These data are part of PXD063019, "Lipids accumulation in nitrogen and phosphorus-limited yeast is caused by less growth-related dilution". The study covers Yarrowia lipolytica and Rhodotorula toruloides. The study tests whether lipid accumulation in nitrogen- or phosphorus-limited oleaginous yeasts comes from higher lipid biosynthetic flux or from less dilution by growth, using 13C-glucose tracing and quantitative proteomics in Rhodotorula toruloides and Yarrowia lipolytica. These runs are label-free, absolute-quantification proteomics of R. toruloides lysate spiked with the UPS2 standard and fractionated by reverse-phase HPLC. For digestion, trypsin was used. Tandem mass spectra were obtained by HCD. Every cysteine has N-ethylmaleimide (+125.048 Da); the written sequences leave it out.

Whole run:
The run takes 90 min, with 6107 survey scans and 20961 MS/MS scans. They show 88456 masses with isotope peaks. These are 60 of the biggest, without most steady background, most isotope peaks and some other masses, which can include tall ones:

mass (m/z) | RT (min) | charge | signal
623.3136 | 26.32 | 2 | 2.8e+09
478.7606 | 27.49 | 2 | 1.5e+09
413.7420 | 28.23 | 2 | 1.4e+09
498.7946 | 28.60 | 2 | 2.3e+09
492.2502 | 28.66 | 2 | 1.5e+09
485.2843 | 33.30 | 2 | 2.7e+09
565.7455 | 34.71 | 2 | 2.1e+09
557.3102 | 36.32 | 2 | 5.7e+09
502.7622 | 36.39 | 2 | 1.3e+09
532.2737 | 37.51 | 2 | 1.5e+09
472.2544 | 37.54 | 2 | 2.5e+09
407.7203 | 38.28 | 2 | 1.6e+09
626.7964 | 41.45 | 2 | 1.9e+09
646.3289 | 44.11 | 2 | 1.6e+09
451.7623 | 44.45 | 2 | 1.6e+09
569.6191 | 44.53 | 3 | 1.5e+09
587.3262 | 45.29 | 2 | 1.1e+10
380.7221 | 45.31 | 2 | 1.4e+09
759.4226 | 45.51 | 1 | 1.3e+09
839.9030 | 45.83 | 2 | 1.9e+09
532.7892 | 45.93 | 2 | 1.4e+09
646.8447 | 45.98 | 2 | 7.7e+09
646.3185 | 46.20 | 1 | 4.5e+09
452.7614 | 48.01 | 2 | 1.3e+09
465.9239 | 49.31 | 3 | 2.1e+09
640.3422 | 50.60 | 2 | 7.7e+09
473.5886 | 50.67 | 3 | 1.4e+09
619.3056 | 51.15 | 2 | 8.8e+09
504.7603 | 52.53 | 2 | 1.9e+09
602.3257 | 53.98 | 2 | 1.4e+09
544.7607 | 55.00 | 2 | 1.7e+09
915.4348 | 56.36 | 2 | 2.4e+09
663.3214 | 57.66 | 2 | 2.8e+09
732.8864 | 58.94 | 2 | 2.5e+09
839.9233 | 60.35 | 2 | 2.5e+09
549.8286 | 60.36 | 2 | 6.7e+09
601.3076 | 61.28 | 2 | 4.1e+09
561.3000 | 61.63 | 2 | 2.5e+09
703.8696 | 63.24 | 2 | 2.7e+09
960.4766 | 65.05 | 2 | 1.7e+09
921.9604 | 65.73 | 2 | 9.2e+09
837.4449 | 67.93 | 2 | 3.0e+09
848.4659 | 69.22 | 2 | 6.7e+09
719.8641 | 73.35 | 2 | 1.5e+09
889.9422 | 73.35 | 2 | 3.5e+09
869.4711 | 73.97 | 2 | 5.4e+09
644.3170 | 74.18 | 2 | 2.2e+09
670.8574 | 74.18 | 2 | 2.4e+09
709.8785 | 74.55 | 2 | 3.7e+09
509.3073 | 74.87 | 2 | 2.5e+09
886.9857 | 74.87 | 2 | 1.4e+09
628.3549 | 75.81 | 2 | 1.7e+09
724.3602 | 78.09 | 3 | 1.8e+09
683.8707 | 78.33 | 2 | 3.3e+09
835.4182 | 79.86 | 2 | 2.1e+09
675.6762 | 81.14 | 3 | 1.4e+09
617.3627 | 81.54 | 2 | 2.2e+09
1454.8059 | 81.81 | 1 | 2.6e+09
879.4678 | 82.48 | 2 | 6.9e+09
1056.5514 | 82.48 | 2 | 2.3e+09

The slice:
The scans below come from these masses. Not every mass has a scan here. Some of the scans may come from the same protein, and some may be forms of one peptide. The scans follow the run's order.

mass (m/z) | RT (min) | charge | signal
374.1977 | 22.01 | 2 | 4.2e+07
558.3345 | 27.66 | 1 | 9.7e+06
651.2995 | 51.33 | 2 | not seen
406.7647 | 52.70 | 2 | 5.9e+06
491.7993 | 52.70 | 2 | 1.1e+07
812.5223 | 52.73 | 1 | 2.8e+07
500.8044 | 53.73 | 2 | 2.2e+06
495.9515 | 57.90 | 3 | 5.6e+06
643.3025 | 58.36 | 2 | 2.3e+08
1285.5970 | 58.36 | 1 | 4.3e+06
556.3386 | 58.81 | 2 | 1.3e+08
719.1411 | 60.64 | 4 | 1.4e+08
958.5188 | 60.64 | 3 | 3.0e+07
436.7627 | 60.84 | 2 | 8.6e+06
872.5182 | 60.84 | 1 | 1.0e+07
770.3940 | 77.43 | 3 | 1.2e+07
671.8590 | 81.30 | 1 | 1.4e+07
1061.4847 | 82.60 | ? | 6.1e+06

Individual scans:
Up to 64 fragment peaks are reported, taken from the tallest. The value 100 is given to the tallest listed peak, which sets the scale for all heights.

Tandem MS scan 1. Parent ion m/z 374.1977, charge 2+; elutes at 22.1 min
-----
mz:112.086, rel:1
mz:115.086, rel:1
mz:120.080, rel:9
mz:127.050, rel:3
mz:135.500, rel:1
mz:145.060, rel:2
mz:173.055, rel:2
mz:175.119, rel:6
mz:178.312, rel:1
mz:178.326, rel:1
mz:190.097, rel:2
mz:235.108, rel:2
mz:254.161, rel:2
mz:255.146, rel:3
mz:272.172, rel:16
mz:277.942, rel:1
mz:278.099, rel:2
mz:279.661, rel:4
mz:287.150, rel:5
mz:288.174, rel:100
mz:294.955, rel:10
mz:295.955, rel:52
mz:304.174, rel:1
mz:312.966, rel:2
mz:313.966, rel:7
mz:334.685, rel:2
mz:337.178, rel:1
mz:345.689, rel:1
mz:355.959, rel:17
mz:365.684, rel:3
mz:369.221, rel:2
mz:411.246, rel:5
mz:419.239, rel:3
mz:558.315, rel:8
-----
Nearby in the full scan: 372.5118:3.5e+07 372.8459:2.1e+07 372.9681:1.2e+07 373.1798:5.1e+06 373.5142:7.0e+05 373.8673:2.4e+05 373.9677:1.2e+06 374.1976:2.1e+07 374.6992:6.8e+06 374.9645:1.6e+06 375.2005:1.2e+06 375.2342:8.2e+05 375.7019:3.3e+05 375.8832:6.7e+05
Candidate sequences: no reliable match

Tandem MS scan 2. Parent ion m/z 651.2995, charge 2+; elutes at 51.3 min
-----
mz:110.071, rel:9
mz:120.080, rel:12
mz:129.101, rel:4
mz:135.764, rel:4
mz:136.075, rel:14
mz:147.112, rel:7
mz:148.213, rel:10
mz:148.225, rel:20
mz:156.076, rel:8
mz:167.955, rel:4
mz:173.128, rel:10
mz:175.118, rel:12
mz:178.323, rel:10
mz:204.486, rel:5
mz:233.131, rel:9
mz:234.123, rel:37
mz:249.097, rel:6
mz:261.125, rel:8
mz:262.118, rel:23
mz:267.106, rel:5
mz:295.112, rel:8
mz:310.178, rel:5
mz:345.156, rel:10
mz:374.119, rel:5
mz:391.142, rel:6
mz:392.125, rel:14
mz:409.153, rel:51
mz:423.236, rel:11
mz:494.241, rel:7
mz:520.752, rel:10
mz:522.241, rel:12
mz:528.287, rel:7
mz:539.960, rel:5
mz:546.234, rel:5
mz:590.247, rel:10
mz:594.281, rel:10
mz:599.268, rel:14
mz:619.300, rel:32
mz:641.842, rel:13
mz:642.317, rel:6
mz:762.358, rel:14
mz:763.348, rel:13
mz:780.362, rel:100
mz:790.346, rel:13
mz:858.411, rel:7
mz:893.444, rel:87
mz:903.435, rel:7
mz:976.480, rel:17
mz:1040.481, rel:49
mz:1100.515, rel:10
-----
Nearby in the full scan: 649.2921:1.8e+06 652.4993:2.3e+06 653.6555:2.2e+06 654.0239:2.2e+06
Candidate sequences:
- NFM(ox)IQGGDFTR	99%
Source protein: Peptidyl-prolyl cis-trans isomerase (FGENESH: predicted gene_1.394, A0A0K3C6R4)
Annotated peaks:
y1 175.118
y3 423.236
y7 780.362
y8 893.444
y9 1040.481
y9 2+ 520.752
y10 2+ 594.281
b2 262.118
b3 409.153
b4 522.241
y7-H2O 762.358
y7-NH3 763.348
y9-CH4SO 976.480
b3-CH4SO 345.156
b3-H2O 391.142
b3-NH3 392.125
a2 234.123
a4 494.241
p-CH4SO 2+ 619.300
int(M(ox)I-CO) 233.131
int(M(ox)I) 261.125
int(FM(ox)) 295.112
Imm-F 120.080

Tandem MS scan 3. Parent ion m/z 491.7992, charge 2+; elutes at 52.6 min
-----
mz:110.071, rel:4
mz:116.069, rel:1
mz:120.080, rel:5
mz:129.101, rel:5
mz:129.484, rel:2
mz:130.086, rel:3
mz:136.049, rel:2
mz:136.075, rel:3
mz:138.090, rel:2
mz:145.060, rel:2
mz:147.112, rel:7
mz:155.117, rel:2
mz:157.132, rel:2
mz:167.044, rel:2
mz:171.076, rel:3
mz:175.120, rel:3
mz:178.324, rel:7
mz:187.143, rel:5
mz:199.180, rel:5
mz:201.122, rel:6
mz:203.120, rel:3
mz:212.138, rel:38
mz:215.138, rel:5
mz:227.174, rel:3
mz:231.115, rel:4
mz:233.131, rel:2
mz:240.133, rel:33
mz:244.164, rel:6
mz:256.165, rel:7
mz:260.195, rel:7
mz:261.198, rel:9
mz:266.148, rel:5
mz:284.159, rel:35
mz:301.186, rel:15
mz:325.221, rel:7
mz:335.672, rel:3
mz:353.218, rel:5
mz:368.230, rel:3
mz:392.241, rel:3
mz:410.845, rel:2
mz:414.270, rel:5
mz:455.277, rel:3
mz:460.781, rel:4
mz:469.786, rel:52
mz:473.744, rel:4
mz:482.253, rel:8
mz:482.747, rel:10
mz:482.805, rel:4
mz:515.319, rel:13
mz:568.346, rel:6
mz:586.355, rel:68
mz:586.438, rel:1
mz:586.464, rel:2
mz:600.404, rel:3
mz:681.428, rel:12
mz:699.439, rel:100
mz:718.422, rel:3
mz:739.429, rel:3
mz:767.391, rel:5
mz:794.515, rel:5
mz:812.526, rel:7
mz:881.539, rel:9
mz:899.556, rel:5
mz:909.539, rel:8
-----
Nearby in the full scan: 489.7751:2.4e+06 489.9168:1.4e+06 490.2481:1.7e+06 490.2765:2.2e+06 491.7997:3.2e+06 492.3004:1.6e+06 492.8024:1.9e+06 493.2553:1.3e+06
Candidate sequences:
- T(-h2o)SIIATIGPK	70%
- TS(-h2o)IIATIGPK	15%
Localization is not certain.
Source protein: Pyruvate kinase (FGENESH: predicted gene_3.225, A0A0K3CAL1)
Annotated peaks, assuming the first:
y1 147.112
y2 244.164
y3 301.186
y4 414.270
y5 515.319
y6 586.355
y7 699.439
y8 812.526
y9 899.556
b2 171.076
b3 284.159
b8 739.429
y1-H2O 129.101
y1-NH3 130.086
y6-H2O 568.346
y7-H2O 681.428
y8-H2O 794.515
y9-H2O 881.539
b3-H2O 266.148
a3 256.165
int(TI-CO) 187.143
int(II-CO) 199.180
int(SI) 201.122
int(TI) 215.138
int(II) 227.174

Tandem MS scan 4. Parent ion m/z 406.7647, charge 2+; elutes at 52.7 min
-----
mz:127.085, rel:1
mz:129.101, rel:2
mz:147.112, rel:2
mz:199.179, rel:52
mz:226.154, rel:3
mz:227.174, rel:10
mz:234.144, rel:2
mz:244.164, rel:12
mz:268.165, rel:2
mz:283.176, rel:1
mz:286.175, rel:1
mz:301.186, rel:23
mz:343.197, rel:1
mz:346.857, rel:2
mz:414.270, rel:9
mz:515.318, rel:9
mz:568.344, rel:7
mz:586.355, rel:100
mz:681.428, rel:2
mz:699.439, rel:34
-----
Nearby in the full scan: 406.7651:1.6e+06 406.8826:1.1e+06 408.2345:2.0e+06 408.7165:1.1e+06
Candidate sequences:
- IIATIGPK	99%
Source protein: Pyruvate kinase (FGENESH: predicted gene_3.225, A0A0K3CAL1)
Annotated peaks:
y1 147.112
y2 244.164
y3 301.186
y4 414.270
y5 515.318
y6 586.355
y7 699.439
b2 227.174
y1-H2O 129.101
y2-H2O 226.154
y3-H2O 283.176
y6-H2O 568.344
y7-H2O 681.428
a2 199.179
int(IGP) 268.165
int(IAT) 286.175
int(ATIG) 343.197

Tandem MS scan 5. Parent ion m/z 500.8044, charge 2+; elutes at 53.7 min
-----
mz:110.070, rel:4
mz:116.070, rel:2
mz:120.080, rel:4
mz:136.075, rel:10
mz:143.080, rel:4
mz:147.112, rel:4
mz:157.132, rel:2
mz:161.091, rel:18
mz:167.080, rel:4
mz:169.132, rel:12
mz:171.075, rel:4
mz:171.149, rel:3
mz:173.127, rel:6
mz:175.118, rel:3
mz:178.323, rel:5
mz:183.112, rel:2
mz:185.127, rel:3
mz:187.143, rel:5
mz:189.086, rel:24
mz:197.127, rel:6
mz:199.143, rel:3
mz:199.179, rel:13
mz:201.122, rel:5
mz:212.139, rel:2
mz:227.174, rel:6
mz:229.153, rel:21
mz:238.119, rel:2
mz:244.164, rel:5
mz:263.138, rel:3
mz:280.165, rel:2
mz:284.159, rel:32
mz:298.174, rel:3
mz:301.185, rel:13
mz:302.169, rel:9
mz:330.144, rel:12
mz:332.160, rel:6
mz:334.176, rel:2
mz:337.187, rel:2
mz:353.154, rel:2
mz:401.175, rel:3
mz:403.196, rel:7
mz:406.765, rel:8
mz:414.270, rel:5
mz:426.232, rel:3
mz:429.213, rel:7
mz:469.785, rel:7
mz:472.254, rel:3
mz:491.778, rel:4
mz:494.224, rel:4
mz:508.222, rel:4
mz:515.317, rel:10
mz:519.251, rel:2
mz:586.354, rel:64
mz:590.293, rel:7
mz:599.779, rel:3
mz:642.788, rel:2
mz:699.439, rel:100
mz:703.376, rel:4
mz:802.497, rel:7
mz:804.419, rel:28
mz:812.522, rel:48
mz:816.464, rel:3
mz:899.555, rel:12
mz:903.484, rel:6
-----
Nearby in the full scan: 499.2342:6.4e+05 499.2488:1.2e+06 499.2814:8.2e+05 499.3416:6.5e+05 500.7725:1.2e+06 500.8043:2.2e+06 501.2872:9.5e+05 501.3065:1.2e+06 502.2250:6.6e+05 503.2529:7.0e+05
Relative to scan 4, the neutral mass is about 188.08 Da heavier. Shared peaks include that scan's y1, y2, y3, y4, y5, y6 and y7.
Candidate sequences:
- TSIIATIGPK	99%
Source protein: Pyruvate kinase (FGENESH: predicted gene_3.225, A0A0K3CAL1)
Annotated peaks:
y1 147.112
y2 244.164
y3 301.185
y4 414.270
y5 515.317
y6 586.354
y7 699.439
y8 812.522
y8 2+ 406.765
y9 899.555
b2 189.086
b3 302.169
b2-H2O 171.075
b3-H2O 284.159
a2 161.091
int(IA-CO) 157.132
int(SI-CO) 173.127
int(SI-H2O) 183.112
int(IA) 185.127
int(II-CO) 199.179
int(SI) 201.122
int(II) 227.174

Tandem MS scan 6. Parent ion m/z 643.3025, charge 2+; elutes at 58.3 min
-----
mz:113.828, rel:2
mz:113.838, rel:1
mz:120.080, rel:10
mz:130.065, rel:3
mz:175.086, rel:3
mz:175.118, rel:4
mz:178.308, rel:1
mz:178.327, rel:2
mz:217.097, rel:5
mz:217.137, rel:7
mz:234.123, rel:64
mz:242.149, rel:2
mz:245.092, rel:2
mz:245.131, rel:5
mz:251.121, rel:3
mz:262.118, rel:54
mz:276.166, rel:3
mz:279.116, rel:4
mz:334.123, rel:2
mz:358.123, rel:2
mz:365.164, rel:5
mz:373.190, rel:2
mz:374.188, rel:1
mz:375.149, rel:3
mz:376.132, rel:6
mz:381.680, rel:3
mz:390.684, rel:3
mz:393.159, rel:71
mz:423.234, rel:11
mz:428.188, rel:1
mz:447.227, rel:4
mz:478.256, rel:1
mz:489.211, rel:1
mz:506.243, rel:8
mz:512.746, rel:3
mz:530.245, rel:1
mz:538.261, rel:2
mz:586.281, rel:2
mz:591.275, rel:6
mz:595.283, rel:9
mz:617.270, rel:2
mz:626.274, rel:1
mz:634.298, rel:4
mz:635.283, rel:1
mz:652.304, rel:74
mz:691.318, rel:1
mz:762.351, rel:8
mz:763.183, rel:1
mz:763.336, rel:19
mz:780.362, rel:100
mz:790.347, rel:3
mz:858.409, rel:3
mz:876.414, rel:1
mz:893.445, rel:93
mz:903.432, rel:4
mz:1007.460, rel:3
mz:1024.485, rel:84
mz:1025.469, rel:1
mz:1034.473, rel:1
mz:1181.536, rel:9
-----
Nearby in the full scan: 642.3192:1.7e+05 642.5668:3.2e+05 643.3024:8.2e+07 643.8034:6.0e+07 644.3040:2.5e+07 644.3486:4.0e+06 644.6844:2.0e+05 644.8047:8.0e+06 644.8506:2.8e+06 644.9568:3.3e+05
Compared with scan 2, the neutral mass is about 15.99 Da lighter. Shared peaks include that scan's b2, y1, y3, y7 and y8. Shifted by that mass, divided by the ion's charge: that scan's b3 to 393.159, b4 to 506.243, y9 to 1024.485, y9 2+ to 512.746, y10 2+ to 586.281.
Candidate sequences:
- NFMIQGGDFTR	99%
Source protein: Peptidyl-prolyl cis-trans isomerase (FGENESH: predicted gene_1.394, A0A0K3C6R4)
Annotated peaks:
y1 175.118
y2 276.166
y3 423.234
y4 538.261
y5 595.283
y6 652.304
y7 780.362
y7 2+ 390.684
y8 893.445
y8 2+ 447.227
y9 1024.485
y9 2+ 512.746
y10 2+ 586.281
b2 262.118
b3 393.159
b4 506.243
b5 634.298
b6 691.318
y6-NH3 635.283
y7-H2O 762.351
y7-NH3 763.336
y7-H2O 2+ 381.680
y8-NH3 876.414
y9-NH3 1007.460
b2-NH3 245.092
b3-H2O 375.149
b3-NH3 376.132
b4-NH3 489.211
b5-NH3 617.270
a2 234.123
a3 365.164
int(MI-CO) 217.137
int(IQ) 242.149
int(MI) 245.131
int(FM-CO) 251.121
int(FM) 279.116
int(MIQ) 373.190
Imm-F 120.080

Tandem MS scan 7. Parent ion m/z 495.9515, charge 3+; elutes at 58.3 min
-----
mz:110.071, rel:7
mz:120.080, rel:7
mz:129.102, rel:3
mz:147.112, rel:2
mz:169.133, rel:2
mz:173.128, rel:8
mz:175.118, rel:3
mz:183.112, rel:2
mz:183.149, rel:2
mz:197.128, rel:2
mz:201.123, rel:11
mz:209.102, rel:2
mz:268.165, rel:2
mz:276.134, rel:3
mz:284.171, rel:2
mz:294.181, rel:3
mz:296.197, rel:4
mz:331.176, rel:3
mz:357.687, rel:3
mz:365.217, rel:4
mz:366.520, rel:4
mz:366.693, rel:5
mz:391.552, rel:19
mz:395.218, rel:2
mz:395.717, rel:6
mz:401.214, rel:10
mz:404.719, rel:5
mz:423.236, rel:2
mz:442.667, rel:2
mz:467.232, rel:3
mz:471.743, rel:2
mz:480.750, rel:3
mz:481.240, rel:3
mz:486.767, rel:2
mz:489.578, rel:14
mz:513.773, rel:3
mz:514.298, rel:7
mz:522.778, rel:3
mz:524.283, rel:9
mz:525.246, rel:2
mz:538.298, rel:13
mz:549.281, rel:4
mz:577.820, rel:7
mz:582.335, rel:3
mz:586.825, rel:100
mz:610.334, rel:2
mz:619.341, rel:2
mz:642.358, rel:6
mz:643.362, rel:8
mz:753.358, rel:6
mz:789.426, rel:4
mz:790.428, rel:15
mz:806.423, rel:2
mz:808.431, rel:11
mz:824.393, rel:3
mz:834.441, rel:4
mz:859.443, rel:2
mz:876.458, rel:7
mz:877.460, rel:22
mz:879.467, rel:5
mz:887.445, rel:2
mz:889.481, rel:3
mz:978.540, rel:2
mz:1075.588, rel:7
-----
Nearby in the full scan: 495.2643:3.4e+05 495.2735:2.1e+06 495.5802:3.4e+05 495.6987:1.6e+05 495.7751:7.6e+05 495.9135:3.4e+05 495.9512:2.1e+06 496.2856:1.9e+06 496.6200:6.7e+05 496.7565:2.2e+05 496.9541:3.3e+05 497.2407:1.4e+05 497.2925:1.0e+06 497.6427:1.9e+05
Candidate sequences:
- LSIPPVAPEGLQHK	99%
Source protein: Pyruvate kinase (FGENESH: predicted gene_3.225, A0A0K3CAL1)
Annotated peaks:
y1 147.112
y2 284.171
y5 582.335
y7 808.431
y7 2+ 404.719
y8 879.467
y9 978.540
y10 1075.588
y10 2+ 538.298
y11 2+ 586.825
y11 3+ 391.552
y12 2+ 643.362
b2 201.123
y1-H2O 129.102
y7-H2O 790.428
y7-H2O 2+ 395.717
y11-H2O 2+ 577.820
b2-H2O 183.112
b3-H2O 296.197
a2 173.128
int(PV-CO) 169.133
int(PV) 197.128
int(PVA) 268.165
int(PPV) 294.181
int(PPVA) 365.217
Imm-H 110.071

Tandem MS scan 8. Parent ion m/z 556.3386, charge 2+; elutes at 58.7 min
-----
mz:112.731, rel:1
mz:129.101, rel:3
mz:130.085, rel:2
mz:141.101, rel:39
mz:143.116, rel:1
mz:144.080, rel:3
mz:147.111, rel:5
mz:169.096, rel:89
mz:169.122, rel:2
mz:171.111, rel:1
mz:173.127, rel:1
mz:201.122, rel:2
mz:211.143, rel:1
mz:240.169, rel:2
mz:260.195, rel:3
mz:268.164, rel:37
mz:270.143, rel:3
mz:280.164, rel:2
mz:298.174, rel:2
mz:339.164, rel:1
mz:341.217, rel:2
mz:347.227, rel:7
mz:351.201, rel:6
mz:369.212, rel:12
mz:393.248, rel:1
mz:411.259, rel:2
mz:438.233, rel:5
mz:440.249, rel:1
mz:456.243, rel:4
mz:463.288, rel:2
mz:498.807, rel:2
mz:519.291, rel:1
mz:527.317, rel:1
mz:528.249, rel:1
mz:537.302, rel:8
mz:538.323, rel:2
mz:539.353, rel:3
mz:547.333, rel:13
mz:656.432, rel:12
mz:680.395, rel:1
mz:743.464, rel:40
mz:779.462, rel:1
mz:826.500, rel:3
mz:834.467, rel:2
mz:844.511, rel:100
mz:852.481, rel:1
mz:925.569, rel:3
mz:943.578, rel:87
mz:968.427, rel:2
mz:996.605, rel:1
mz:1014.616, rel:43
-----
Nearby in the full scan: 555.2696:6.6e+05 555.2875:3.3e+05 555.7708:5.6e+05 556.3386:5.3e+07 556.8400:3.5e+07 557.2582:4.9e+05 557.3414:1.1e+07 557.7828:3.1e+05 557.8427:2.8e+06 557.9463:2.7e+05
Candidate sequences:
- PAVTSVPLSLK	99%
Source protein: Cytokine-induced anti-apoptosis inhibitor 1, Fe-S biogenesis-domain containing protein (AAT19DRAFT_12287, A0A2T0AFS9)
Annotated peaks:
y1 147.111
y2 260.195
y3 347.227
y6 656.432
y7 743.464
y8 844.511
y9 943.578
y10 1014.616
b2 169.096
b3 268.164
b4 369.212
b5 456.243
b9 852.481
y1-H2O 129.101
y1-NH3 130.085
y5-H2O 539.353
y8-H2O 826.500
y9-H2O 925.569
y9-H2O 2+ 463.288
y10-H2O 996.605
y10-H2O 2+ 498.807
b4-H2O 351.201
b5-H2O 438.233
b6-H2O 537.302
b9-H2O 834.467
a2 141.101
a3 240.169
a4 341.217
p-H2O 2+ 547.333
int(AV-CO) 143.116
int(AV) 171.111
int(VT-CO) 173.127
int(VT) 201.122
int(PL) 211.143
int(PLS-H2O) 280.164
int(PLS) 298.174
int(PLSL) 411.259

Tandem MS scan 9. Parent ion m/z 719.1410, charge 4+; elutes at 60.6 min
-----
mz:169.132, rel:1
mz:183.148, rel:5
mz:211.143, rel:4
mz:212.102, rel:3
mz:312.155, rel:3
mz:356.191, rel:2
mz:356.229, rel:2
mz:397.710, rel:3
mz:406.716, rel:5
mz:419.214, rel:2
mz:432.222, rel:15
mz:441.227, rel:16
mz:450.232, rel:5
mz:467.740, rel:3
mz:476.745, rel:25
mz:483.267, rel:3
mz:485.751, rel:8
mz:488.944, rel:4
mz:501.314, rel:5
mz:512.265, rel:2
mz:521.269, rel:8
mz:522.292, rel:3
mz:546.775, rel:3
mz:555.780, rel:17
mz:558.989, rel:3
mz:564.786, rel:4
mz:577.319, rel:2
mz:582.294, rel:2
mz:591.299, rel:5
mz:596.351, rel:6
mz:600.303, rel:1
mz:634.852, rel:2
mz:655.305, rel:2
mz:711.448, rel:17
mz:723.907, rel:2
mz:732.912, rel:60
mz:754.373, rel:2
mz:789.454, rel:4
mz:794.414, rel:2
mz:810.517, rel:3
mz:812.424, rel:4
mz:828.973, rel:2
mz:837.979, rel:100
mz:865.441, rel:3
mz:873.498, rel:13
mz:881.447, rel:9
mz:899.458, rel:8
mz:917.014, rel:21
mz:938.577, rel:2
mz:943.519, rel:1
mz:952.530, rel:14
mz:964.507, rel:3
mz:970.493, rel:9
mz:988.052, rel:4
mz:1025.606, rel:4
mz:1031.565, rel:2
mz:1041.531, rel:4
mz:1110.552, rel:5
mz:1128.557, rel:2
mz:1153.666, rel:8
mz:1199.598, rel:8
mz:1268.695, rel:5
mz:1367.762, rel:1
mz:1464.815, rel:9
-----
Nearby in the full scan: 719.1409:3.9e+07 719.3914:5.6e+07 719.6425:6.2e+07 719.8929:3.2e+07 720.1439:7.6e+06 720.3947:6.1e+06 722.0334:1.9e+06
Candidate sequences:
- RPASAIDTSAASAPLPVDGASGAVPLPTRK	99%
Source protein: Cytokine-induced anti-apoptosis inhibitor 1, Fe-S biogenesis-domain containing protein (AAT19DRAFT_12287, A0A2T0AFS9)
Annotated peaks:
y4 501.314
y6 711.448
y6 2+ 356.229
y7 810.517
y9 938.577
y10 1025.606
y12 1153.666
y13 1268.695
y13 2+ 634.852
y14 1367.762
y15 1464.815
y15 2+ 732.912
y15 3+ 488.944
y16 2+ 789.454
y17 2+ 837.979
y17 3+ 558.989
y18 2+ 873.498
y19 2+ 917.014
y20 2+ 952.530
y21 2+ 988.052
y22 2+ 1031.565
b5 483.267
b6 596.351
b7 2+ 356.191
b8 812.424
b8 2+ 406.716
b9 899.458
b9 2+ 450.232
b10 970.493
b10 2+ 485.751
b11 1041.531
b11 2+ 521.269
b12 1128.557
b12 2+ 564.786
b13 1199.598
b13 2+ 600.303
y15-H2O 2+ 723.907
y17-H2O 2+ 828.973
y20-H2O 2+ 943.519
b8-H2O 794.414
b8-H2O 2+ 397.710
b9-H2O 881.447
b9-H2O 2+ 441.227
b10-H2O 2+ 476.745
b11-H2O 2+ 512.265
b12-H2O 1110.552
b12-H2O 2+ 555.780
b13-H2O 2+ 591.299
int(PL-CO) 183.148
int(PL) 211.143
int(PVD) 312.155
int(PLPVD) 522.292

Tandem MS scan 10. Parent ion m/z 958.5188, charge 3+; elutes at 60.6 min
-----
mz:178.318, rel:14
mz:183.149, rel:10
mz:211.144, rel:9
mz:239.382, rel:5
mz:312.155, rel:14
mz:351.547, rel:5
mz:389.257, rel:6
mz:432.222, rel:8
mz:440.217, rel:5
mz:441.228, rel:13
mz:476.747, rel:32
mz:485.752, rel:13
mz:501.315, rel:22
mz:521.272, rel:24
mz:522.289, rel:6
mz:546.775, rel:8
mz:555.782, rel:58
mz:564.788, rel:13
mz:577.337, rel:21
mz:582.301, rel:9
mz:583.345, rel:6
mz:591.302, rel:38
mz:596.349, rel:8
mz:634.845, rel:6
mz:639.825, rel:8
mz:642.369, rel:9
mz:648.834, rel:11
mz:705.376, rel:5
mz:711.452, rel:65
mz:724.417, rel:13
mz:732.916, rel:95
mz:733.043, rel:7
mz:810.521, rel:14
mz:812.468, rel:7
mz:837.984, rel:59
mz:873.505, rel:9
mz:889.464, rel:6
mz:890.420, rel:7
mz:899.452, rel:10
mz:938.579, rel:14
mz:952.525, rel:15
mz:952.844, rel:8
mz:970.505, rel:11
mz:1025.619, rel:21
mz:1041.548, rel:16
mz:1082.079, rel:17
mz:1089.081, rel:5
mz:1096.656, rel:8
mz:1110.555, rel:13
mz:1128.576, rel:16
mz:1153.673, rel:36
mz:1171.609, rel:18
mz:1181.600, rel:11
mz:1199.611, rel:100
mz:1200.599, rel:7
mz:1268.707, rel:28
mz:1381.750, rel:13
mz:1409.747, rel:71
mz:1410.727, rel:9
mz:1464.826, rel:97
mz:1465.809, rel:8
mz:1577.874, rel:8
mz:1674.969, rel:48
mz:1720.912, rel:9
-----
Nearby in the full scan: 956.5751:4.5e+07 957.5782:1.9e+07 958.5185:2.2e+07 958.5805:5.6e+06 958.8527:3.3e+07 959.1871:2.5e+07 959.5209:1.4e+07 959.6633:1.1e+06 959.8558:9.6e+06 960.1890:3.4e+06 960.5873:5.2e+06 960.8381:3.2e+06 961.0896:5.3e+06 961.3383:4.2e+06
The same neutral mass as scan 9, at another charge and at about the same time. Recurring here: scan 9's y12, y13, y13 2+, y15, y15 2+, y17 2+, y18 2+ and y20 2+.
Candidate sequences:
- RPASAIDTSAASAPLPVDGASGAVPLPTRK	99%
Source protein: Cytokine-induced anti-apoptosis inhibitor 1, Fe-S biogenesis-domain containing protein (AAT19DRAFT_12287, A0A2T0AFS9)
Annotated peaks:
y4 501.315
y6 711.452
y7 810.521
y9 938.579
y10 1025.619
y11 1096.656
y12 1153.673
y12 2+ 577.337
y13 1268.707
y13 2+ 634.845
y15 1464.826
y15 2+ 732.916
y17 1674.969
y17 2+ 837.984
y18 2+ 873.505
y20 2+ 952.525
y23 2+ 1082.079
b6 596.349
b9 899.452
b10 970.505
b10 2+ 485.752
b11 1041.548
b11 2+ 521.272
b12 1128.576
b12 2+ 564.788
b13 1199.611
b14 2+ 648.834
b15 1409.747
b15 2+ 705.376
b18 1720.912
b19 2+ 889.464
b9-H2O 2+ 441.228
b10-H2O 2+ 476.747
b12-H2O 1110.555
b12-H2O 2+ 555.782
b13-H2O 1181.600
b13-H2O 2+ 591.302
b14-H2O 2+ 639.825
a13 1171.609
a15 1381.750
p-NH3 3+ 952.844
int(PL-CO) 183.149
int(PL) 211.144
int(PVD) 312.155
int(PVDGA) 440.217

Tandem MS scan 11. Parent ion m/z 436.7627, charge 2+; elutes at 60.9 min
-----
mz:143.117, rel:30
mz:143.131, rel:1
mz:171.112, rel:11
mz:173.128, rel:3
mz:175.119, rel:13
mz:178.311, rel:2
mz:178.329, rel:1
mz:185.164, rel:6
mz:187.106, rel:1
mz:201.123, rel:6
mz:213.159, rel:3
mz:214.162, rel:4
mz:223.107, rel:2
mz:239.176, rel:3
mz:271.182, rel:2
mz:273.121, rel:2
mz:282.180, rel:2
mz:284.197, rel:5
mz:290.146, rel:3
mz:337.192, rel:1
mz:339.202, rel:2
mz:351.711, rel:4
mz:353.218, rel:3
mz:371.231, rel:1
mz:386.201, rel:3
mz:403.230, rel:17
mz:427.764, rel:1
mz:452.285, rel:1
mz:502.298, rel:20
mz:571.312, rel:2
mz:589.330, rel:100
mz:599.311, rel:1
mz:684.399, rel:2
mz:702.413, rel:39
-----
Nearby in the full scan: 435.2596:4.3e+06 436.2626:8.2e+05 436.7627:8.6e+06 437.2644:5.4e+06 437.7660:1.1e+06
Candidate sequences:
- GLISVLDR	99%
Source protein: Uncharacterized protein (FGENESH: predicted gene_5.58, A0A0K3CDI3)
Annotated peaks:
y1 175.119
y2 290.146
y3 403.230
y4 502.298
y5 589.330
y6 702.413
y6 2+ 351.711
b2 171.112
b3 284.197
b4 371.231
y2-NH3 273.121
y3-NH3 386.201
y6-H2O 684.399
b4-H2O 353.218
b5-H2O 452.285
a2 143.117
int(IS-CO) 173.128
int(VL-CO) 185.164
int(SV) 187.106
int(IS) 201.123
int(VL) 213.159

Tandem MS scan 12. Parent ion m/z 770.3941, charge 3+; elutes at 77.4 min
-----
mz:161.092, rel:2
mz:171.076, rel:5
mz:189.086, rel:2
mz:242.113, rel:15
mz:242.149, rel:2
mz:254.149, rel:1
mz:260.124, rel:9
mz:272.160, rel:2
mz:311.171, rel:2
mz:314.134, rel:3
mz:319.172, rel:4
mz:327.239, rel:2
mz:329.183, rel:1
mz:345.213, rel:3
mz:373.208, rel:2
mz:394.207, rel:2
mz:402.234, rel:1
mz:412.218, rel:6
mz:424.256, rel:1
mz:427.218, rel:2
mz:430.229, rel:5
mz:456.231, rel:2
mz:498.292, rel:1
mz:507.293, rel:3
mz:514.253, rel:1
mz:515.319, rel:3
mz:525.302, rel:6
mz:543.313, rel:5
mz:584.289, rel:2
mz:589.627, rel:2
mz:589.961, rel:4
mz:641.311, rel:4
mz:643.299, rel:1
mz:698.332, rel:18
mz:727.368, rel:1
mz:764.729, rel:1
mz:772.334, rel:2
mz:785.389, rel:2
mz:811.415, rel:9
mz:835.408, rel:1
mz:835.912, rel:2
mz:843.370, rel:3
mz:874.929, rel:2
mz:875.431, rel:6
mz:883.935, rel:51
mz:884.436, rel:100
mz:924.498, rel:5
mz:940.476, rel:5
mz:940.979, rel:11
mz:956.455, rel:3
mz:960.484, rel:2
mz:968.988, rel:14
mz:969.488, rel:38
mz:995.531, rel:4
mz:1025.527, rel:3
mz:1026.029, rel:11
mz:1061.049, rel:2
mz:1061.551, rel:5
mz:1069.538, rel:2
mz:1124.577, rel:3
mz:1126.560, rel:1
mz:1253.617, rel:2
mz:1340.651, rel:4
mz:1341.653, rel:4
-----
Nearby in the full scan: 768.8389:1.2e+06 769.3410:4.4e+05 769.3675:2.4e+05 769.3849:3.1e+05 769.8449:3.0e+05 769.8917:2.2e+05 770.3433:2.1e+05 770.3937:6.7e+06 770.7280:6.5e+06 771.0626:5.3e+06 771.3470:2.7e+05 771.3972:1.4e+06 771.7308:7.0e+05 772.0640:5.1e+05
Candidate sequences:
- TSALGLPTDLSEEALLGGGAHGSR	99%
Source protein: Copper transport protein (AAT19DRAFT_12877, A0A2T0ACX0)
Annotated peaks:
y3 319.172
y4 456.231
y6 584.289
y7 641.311
y8 698.332
y9 811.415
y10 924.498
y11 995.531
y12 1124.577
y13 1253.617
y14 1340.651
y15 2+ 727.368
y17 2+ 835.408
y18 2+ 883.935
y19 2+ 940.476
y20 2+ 968.988
y21 2+ 1025.527
y22 2+ 1061.049
b2 189.086
b3 260.124
b4 373.208
b5 430.229
b6 543.313
y18-H2O 2+ 874.929
b2-H2O 171.076
b3-H2O 242.113
b5-H2O 412.218
b6-H2O 525.302
a2 161.092
a4 345.213
a5 402.234
a6 515.319
int(ALG) 242.149
int(SAL-H2O) 254.149
int(SAL) 272.160
int(PTD) 314.134
int(SALG) 329.183
int(LPTD) 427.218
int(PTDLS) 514.253
y17 2+ M+1 835.912
y18 2+ M+1 884.436
y14 M+1 1341.653

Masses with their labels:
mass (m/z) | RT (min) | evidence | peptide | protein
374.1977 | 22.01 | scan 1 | unassigned | -
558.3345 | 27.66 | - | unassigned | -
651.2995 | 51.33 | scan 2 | NFM(ox)IQGGDFTR | Peptidyl-prolyl cis-trans isomerase (A0A0K3C6R4)
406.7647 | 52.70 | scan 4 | IIATIGPK | Pyruvate kinase (A0A0K3CAL1)
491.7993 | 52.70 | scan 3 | T(-h2o)SIIATIGPK (site uncertain) | Pyruvate kinase (A0A0K3CAL1)
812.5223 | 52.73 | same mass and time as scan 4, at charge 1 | IIATIGPK | Pyruvate kinase (A0A0K3CAL1)
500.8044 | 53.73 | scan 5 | TSIIATIGPK | Pyruvate kinase (A0A0K3CAL1)
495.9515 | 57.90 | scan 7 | LSIPPVAPEGLQHK | Pyruvate kinase (A0A0K3CAL1)
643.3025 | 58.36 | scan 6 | NFMIQGGDFTR | Peptidyl-prolyl cis-trans isomerase (A0A0K3C6R4)
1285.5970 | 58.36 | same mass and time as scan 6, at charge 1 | NFMIQGGDFTR | Peptidyl-prolyl cis-trans isomerase (A0A0K3C6R4)
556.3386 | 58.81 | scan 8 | PAVTSVPLSLK | Cytokine-induced anti-apoptosis inhibitor 1, Fe-S biogenesis-domain containing protein (A0A2T0AFS9)
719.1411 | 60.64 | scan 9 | RPASAIDTSAASAPLPVDGASGAVPLPTRK | Cytokine-induced anti-apoptosis inhibitor 1, Fe-S biogenesis-domain containing protein (A0A2T0AFS9)
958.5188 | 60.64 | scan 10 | RPASAIDTSAASAPLPVDGASGAVPLPTRK | Cytokine-induced anti-apoptosis inhibitor 1, Fe-S biogenesis-domain containing protein (A0A2T0AFS9)
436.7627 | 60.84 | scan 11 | GLISVLDR | Uncharacterized protein (A0A0K3CDI3)
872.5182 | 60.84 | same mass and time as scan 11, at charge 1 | GLISVLDR | Uncharacterized protein (A0A0K3CDI3)
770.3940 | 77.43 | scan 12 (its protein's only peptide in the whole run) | TSALGLPTDLSEEALLGGGAHGSR | Copper transport protein (A0A2T0ACX0) (rests on one peptide)
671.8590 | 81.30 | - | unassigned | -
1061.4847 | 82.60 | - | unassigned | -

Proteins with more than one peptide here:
- Scans 3, 4, 5 and 7: 3 peptides of Pyruvate kinase (FGENESH: predicted gene_3.225, A0A0K3CAL1). These scans cover residues 17-30 and 35-44 of its 529 residues.
- Scans 8, 9 and 10: 2 peptides of Cytokine-induced anti-apoptosis inhibitor 1, Fe-S biogenesis-domain containing protein (AAT19DRAFT_12287, A0A2T0AFS9). These scans cover residues 150-190 of its 358 residues.